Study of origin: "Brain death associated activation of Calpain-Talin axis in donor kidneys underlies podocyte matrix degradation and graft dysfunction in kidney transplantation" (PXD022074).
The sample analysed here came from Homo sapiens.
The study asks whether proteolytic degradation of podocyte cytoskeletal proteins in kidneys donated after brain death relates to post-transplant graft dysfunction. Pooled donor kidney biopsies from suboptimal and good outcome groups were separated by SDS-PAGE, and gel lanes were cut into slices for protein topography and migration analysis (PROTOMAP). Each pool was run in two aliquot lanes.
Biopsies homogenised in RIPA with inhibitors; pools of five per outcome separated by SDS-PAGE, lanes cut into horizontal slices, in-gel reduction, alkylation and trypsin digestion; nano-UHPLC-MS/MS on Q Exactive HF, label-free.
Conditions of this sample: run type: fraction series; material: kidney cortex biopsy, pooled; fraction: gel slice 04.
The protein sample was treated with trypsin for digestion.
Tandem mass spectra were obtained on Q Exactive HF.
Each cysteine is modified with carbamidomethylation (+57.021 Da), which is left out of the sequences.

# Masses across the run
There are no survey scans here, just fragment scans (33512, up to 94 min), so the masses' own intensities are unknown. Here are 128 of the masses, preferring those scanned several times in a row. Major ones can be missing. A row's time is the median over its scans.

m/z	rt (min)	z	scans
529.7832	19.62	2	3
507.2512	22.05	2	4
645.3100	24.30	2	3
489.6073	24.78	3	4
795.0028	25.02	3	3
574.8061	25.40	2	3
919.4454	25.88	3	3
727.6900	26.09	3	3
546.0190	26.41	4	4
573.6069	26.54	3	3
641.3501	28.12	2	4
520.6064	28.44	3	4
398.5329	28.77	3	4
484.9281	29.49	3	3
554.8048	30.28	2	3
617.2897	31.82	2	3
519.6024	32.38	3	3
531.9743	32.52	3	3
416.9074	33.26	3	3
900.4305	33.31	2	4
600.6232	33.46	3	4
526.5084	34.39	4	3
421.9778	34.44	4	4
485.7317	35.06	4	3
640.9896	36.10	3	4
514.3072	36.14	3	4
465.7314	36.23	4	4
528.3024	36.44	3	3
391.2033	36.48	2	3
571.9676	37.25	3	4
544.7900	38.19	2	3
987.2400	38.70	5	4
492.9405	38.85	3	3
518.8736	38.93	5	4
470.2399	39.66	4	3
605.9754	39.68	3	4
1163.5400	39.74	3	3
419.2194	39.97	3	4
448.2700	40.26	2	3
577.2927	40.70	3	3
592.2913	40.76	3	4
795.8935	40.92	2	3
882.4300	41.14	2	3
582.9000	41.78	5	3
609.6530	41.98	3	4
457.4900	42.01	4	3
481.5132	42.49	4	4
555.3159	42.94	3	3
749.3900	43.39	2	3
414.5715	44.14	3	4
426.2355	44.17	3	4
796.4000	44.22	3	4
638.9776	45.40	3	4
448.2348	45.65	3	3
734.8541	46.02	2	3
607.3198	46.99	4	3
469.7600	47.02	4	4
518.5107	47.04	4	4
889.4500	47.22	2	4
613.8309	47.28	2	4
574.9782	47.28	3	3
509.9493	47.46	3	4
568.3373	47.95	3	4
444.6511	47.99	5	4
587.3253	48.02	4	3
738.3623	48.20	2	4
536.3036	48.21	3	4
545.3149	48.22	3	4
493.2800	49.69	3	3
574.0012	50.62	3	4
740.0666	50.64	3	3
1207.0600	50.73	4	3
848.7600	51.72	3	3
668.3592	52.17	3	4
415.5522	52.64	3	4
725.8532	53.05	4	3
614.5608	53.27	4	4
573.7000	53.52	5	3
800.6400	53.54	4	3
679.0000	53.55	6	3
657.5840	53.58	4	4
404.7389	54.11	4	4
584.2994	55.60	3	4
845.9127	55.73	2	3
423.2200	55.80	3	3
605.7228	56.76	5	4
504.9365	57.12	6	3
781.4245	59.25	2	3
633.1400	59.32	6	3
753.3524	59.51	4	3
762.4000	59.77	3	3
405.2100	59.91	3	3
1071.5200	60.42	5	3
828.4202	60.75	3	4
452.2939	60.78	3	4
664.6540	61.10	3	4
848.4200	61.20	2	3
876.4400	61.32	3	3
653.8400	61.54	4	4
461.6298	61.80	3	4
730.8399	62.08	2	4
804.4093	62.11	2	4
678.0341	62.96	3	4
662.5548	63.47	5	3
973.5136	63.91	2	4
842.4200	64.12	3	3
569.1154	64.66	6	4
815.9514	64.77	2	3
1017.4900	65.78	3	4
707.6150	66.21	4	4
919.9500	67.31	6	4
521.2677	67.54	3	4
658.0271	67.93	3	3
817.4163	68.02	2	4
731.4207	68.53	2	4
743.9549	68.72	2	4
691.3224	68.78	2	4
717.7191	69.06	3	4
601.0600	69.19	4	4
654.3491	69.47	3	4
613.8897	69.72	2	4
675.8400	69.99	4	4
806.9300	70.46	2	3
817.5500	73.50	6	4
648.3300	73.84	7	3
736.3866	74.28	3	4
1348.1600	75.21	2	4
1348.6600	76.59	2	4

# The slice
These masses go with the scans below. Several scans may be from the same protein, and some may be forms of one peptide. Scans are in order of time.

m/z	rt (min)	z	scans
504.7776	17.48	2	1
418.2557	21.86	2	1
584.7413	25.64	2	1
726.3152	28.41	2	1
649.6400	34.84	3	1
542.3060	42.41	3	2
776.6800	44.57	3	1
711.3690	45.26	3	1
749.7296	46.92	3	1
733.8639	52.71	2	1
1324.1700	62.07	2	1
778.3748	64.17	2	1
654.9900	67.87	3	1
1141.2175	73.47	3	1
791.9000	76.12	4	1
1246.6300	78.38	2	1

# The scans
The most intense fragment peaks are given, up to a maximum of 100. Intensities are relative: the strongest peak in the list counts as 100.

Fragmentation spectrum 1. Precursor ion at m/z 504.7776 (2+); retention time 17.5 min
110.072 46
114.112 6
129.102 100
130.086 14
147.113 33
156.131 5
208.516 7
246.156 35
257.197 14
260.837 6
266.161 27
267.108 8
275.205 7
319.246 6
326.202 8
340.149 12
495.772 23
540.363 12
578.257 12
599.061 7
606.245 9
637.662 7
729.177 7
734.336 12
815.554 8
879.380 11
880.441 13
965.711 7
First choice: (pyro)-QEVEHKKK (confidence 99%)
Source protein: Myosin-11 (MYH11, P35749)
Peak annotations:
immonium H: 110.072
y1-H2O: 129.102
y1-NH3: 130.086
y1: 147.113
y2-H2O: 257.197
y2: 275.205
y5-H2O++: 326.202
b3: 340.149
precursor-H2O++: 495.772
y4: 540.363
a5: 578.257
b5: 606.245
b6: 734.336

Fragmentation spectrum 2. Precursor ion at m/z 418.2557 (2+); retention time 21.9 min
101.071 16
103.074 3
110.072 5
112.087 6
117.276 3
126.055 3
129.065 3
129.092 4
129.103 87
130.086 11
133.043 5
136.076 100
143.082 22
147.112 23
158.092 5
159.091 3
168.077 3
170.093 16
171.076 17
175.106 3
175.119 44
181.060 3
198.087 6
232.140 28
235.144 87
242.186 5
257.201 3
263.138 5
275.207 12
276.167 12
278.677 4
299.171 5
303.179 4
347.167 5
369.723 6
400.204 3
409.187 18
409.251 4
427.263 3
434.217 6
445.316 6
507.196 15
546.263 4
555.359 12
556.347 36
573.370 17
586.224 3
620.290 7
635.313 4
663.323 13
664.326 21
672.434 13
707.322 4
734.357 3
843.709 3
First choice: YVQGLKK (confidence 98%)
Source protein: von Willebrand factor (VWF, P04275)
Peak annotations:
immonium Q: 101.071
y1-H2O: 129.103
y1-NH3: 130.086
immonium Y: 136.076
y1: 147.112
a2: 235.144
internal-LK: 242.186
b2: 263.138
y2: 275.207
y5-NH3++: 278.677
internal-QGL: 299.171
precursor-H2O++: 409.251
internal-QGLK: 427.263
y4: 445.316
y5-NH3: 556.347
y5: 573.370
y6: 672.434

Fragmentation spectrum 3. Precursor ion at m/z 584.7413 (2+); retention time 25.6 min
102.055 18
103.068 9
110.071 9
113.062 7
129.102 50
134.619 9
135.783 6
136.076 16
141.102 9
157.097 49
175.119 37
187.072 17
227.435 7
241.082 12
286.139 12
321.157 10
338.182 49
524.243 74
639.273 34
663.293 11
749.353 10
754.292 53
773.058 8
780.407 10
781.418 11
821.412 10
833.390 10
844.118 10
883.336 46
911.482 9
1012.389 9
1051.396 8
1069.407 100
First choice: VGEEDDGEYR (confidence 99%)
Source protein: Neural cell adhesion molecule L1 (L1CAM, P32004)
Peak annotations:
immonium E: 102.055
a2: 129.102
immonium Y: 136.076
b2: 157.097
y1: 175.119
internal-GE: 187.072
b3: 286.139
y2-NH3: 321.157
y2: 338.182
y4: 524.243
y5: 639.273
y6: 754.292
y7: 883.336
y8: 1012.389
y9-H2O: 1051.396
y9: 1069.407

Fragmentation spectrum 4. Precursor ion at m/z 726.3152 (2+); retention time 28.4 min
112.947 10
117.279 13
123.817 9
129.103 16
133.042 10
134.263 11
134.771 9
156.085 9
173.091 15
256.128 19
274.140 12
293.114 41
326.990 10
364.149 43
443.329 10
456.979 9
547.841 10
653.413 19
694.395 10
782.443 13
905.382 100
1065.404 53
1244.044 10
First choice: TATLCPQSCEER (confidence 90%)
Source protein: von Willebrand factor (VWF, P04275)
Peak annotations:
immonium C(cam): 133.042
b2: 173.091
b3-H2O: 256.128
b3: 274.140
y7: 905.382
y8: 1065.404

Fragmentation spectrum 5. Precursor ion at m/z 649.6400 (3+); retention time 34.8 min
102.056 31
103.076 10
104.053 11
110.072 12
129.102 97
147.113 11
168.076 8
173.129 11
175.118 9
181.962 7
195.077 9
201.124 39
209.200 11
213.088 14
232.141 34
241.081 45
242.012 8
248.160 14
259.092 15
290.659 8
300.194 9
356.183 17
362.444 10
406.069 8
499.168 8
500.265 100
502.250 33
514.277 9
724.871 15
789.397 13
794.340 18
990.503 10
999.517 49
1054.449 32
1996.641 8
First choice: (pyro)-QEEEMQAKEDELQKTK (confidence 90%)
Source protein: Myosin-11 (MYH11, P35749)
Peak annotations:
immonium E: 102.056
immonium M: 104.053
y1-H2O: 129.102
y1: 147.113
a2: 213.088
b2: 241.081
y2: 248.160
y5-H2O++: 300.194
b4: 499.168
y12++: 724.871
y13++: 789.397
y8: 990.503

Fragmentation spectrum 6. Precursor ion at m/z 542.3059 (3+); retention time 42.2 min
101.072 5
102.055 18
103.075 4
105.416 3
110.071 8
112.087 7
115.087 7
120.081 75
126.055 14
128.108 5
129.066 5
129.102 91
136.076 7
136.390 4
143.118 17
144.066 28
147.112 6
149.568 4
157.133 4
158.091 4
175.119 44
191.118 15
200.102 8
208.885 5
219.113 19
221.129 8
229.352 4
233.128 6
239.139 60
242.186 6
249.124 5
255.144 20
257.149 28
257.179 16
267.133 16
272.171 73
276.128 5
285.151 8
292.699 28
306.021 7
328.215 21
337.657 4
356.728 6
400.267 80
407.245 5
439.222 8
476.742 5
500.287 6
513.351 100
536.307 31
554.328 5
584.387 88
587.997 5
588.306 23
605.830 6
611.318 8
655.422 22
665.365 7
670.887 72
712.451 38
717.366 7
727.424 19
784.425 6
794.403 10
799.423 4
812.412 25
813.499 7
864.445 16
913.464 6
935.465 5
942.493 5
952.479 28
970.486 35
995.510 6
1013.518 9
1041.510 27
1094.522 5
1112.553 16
First choice: LDLSENQIQAIPRK (confidence 90%)
Source protein: Slit homolog 2 protein (SLIT2, O94813)
Peak annotations:
immonium Q: 101.072
immonium E: 102.055
immonium R-NH3: 112.087
y1-H2O: 129.102
y1: 147.112
y4++: 257.179
y5++: 292.699
y6++: 356.728
y3: 400.267
y4: 513.351
precursor-H2O+++: 536.307
y5: 584.387
y6: 712.451
b8: 913.464
b9: 1041.510
b10: 1112.553

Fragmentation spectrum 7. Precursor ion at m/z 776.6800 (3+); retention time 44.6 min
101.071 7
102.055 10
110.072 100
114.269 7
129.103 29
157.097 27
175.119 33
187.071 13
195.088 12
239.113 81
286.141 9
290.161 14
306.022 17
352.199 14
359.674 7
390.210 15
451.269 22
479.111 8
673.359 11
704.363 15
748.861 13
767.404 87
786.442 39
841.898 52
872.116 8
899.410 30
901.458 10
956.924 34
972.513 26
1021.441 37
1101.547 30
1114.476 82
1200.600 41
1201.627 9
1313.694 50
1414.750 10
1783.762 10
First choice: VGEEDDGEYRCLAENSLGSAR at M+1 (confidence 99%)
Source protein: Neural cell adhesion molecule L1 (L1CAM, P32004)
Peak annotations:
immonium E: 102.055
a2: 129.103
b2: 157.097
y1: 175.119
b3: 286.141
y4: 390.210
y7: 704.363
y13++: 748.861
y15++: 841.898
y16++: 899.410
y17++: 956.924
y18++: 1021.441
y20++: 1114.476

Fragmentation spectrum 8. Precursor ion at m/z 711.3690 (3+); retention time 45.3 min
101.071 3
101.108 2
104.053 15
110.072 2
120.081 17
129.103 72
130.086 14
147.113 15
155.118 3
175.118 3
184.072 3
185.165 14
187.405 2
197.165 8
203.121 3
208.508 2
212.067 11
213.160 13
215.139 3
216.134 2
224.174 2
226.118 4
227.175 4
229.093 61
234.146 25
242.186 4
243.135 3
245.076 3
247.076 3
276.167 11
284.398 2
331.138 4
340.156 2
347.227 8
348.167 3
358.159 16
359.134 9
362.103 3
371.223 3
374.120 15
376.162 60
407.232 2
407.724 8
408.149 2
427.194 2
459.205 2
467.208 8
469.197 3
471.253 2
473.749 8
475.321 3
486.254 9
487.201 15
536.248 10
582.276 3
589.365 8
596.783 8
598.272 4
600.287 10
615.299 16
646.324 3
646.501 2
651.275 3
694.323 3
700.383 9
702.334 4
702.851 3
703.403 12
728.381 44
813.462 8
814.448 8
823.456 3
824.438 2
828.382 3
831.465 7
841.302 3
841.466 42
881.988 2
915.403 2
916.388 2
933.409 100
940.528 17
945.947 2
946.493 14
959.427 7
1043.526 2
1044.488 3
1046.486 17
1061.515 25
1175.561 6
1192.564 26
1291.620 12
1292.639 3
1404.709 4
First choice: KLEDEILVMDDQNNKLSK (confidence 99%)
Source protein: Myosin-11 (MYH11, P35749)
Peak annotations:
immonium Q: 101.071
a1: 101.108
immonium M: 104.053
y1-H2O: 129.103
y1-NH3: 130.086
y1: 147.113
internal-LV-CO: 185.165
internal-LV: 213.160
internal-LE-CO: 215.139
y2-H2O: 216.134
b2-H2O: 224.174
internal-IL: 227.175
internal-NN: 229.093
y2: 234.146
b2: 242.186
internal-LE: 243.135
internal-ED: 245.076
internal-MD: 247.076
y3: 347.227
internal-LED: 358.159
internal-MDD: 362.103
b3: 371.223
internal-EDE: 374.120
y7-H2O++: 407.232
y7-NH3++: 407.724
y8++: 473.749
y4: 475.321
b4: 486.254
internal-LEDE: 487.201
y5: 589.365
y10++: 596.783
b5-NH3: 598.272
b5: 615.299
y11++: 646.324
a6: 700.383
y12++: 702.851
y6: 703.403
b6: 728.381
y7-H2O: 813.462
y7-NH3: 814.448
b7-H2O: 823.456
b7-NH3: 824.438
y7: 831.465
b7: 841.466
b8: 940.528
y16++: 945.947
y8: 946.493
y9-H2O: 1043.526
y9-NH3: 1044.488
y9: 1061.515
y10: 1192.564
y11: 1291.620
y12: 1404.709

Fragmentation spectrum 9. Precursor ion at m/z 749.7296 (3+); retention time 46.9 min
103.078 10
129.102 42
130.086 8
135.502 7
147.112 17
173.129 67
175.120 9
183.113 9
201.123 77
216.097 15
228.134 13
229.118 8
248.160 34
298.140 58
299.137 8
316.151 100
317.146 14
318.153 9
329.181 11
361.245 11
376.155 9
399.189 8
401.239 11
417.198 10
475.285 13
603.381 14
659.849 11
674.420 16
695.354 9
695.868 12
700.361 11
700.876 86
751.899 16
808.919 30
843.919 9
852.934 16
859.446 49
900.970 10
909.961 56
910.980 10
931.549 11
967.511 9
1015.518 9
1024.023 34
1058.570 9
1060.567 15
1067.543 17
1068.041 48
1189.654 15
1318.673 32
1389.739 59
First choice: ISDLTTNLAEEEEKAKNLTK (confidence 99%)
Source protein: Myosin-11 (MYH11, P35749)
Peak annotations:
y1-H2O: 129.102
y1-NH3: 130.086
y1: 147.112
a2: 173.129
b2-H2O: 183.113
b2: 201.123
internal-TN: 216.097
internal-NL: 228.134
internal-DL: 229.118
y2: 248.160
b3-H2O: 298.140
b3: 316.151
internal-TTN: 317.146
internal-TNL: 329.181
y3: 361.245
internal-SDLT: 417.198
y4: 475.285
y5: 603.381
y11++: 659.849
y6: 674.420
y12++: 695.354
y13++: 751.899
y14++: 808.919
y15++: 859.446
y16-H2O++: 900.970
y16++: 909.961
y8: 931.549
y18-NH3++: 1015.518
y18++: 1024.023
y19++: 1067.543
y10: 1189.654
y11: 1318.673
y12: 1389.739

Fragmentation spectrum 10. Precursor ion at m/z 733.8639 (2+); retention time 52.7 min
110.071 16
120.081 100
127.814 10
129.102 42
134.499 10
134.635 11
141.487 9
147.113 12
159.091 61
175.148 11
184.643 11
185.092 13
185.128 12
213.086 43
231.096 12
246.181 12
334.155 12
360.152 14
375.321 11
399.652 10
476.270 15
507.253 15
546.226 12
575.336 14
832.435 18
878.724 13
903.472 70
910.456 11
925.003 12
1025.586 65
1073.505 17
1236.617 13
First choice: ETFWAEQVTEVK (confidence 99%)
Source protein: Nesprin-2 (SYNE2, Q8WXH0)
Peak annotations:
immonium F: 120.081
y1-H2O: 129.102
y1: 147.113
immonium W: 159.091
b2-H2O: 213.086
b2: 231.096
y2: 246.181
internal-FW: 334.155
b3-H2O: 360.152
y4: 476.270
b4-H2O: 546.226
y5: 575.336
y7: 832.435
y8: 903.472
y10: 1236.617

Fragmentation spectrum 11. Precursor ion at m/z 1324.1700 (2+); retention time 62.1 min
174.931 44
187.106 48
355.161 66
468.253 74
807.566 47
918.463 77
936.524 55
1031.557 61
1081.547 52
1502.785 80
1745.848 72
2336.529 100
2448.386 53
First choice: DVASLSSQLQDTQELLQEETRQK at M+1 (confidence 55%) / none of these (confidence 45%)
Source protein: Myosin-11 (MYH11, P35749), if the peptide is right
Peak annotations:
a2: 187.106
b4-H2O: 355.161
b5-H2O: 468.253
y7: 918.463
y8: 1031.557
y12: 1502.785
y14: 1745.848

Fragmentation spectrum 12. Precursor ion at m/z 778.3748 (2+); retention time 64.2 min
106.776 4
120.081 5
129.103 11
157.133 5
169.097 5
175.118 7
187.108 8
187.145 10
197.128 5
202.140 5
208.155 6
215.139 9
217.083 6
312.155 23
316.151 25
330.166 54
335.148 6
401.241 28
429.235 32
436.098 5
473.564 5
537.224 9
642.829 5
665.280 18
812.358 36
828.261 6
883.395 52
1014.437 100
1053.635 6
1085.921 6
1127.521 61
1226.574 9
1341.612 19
First choice: ITDVIMAFQAMCR (confidence 99%)
Source protein: Myosin-11 (MYH11, P35749)
Peak annotations:
immonium F: 120.081
y1: 175.118
a2: 187.145
b2-H2O: 197.128
b2: 215.139
internal-TD: 217.083
b3-H2O: 312.155
internal-TDV: 316.151
b3: 330.166
y2: 335.148
a4: 401.241
b4: 429.235
y4: 537.224
y5: 665.280
y6: 812.358
y7: 883.395
y8: 1014.437
y9: 1127.521
y10: 1226.574
y11: 1341.612

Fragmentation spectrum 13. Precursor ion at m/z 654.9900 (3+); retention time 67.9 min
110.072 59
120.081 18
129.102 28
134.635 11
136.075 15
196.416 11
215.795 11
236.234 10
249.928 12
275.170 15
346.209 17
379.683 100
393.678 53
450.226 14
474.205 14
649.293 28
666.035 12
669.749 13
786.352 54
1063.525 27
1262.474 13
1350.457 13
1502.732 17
First choice: DERTFHIFYYMIAGAK at M+1 (confidence 90%)
Source protein: Myosin-11 (MYH11, P35749)
Peak annotations:
immonium H: 110.072
immonium F: 120.081
y1-H2O: 129.102
immonium Y: 136.075
y3: 275.170
y4: 346.209
b6++: 393.678
b7++: 450.226
internal-FYY: 474.205
b5: 649.293
b6: 786.352
y9: 1063.525

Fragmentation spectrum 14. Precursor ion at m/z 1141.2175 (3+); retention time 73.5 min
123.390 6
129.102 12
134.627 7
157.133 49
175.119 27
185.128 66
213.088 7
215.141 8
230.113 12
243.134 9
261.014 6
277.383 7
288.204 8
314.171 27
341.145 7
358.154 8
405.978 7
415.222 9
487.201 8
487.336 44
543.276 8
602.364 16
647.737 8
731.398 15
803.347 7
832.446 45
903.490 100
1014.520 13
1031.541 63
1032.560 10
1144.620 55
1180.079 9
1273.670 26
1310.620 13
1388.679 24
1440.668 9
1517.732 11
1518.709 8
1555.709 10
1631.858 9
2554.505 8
First choice: ALETQMEEMKTQLEELEDELQATEDAKLR (confidence 99%)
Source protein: Myosin-11 (MYH11, P35749)
Peak annotations:
a2: 157.133
y1: 175.119
b2: 185.128
internal-TQ: 230.113
internal-LE: 243.134
y2: 288.204
b3: 314.171
b4: 415.222
internal-ELED: 487.201
y4: 487.336
b5: 543.276
y5: 602.364
y6: 731.398
b7: 803.347
y7: 832.446
y8: 903.490
y9-NH3: 1014.520
y9: 1031.541
y10: 1144.620
y11: 1273.670
y12: 1388.679
y13: 1517.732

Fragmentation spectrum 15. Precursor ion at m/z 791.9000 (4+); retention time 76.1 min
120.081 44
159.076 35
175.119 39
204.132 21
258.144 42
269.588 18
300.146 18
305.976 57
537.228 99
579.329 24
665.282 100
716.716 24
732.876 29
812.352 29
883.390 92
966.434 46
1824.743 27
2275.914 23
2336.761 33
First choice: TGVLAHLEEERDLKITDVIM(ox)AFQAMCR at M+2 (confidence 90%)
Source protein: Myosin-11 (MYH11, P35749)
Peak annotations:
immonium F: 120.081
b2: 159.076
y1: 175.119
b3: 258.144
y4: 537.228
b6: 579.329
y5: 665.282
y6: 812.352
y7: 883.390

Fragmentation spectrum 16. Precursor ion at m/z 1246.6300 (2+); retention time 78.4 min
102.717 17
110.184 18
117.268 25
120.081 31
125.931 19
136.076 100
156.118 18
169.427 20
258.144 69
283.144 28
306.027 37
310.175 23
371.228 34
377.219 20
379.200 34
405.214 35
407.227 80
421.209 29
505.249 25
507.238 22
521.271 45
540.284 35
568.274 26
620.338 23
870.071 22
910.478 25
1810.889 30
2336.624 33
First choice: YFSGLIYTYSGLFCVVVNPYK at M+2 (confidence 90%)
Source protein: Myosin-11 (MYH11, P35749)
Peak annotations:
immonium F: 120.081
immonium Y: 136.076
internal-SGL: 258.144
a2: 283.144
y2: 310.175
internal-SGLI: 371.228
internal-FSGL: 405.214
y3: 407.227
internal-YSGL: 421.209
y4: 521.271
a5: 540.284
b5: 568.274
y5: 620.338

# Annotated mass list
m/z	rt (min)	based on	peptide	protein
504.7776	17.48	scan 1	(pyro)-QEVEHKKK	MYH11
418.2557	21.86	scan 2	YVQGLKK	VWF
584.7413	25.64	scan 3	VGEEDDGEYR	L1CAM
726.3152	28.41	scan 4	TATLCPQSCEER	VWF
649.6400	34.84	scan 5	(pyro)-QEEEMQAKEDELQKTK	MYH11
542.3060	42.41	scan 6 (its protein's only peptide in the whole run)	LDLSENQIQAIPRK	SLIT2 (rests on one peptide)
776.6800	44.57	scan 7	VGEEDDGEYRCLAENSLGSAR at M+1	L1CAM
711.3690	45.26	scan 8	KLEDEILVMDDQNNKLSK	MYH11
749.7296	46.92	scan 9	ISDLTTNLAEEEEKAKNLTK	MYH11
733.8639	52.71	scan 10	ETFWAEQVTEVK	SYNE2
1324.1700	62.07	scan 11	DVASLSSQLQDTQELLQEETRQK at M+1 (uncertain)	MYH11, if the peptide is right
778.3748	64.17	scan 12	ITDVIMAFQAMCR	MYH11
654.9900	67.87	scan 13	DERTFHIFYYMIAGAK at M+1	MYH11
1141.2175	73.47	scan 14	ALETQMEEMKTQLEELEDELQATEDAKLR	MYH11
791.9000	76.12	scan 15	TGVLAHLEEERDLKITDVIM(ox)AFQAMCR at M+2	MYH11
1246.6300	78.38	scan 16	YFSGLIYTYSGLFCVVVNPYK at M+2	MYH11

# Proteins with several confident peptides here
- Scans 1, 5, 8, 9, 12, 13, 14, 15 and 16: 9 peptides of Myosin-11 (MYH11, P35749). These scans cover residues 109-129, 277-292, 772-798, 850-865, 982-999, 1008-1027, 1248-1255 and 1536-1564 of its 1972 residues. Scan 11 may belong here too.
- Scans 2 and 4: 2 peptides of von Willebrand factor (VWF, P04275). These scans cover residues 1122-1133 and 1400-1406 of its 2813 residues.
- Scans 3 and 7: 2 peptides of Neural cell adhesion molecule L1 (L1CAM, P32004). These scans cover residues 302-322 of its 1257 residues.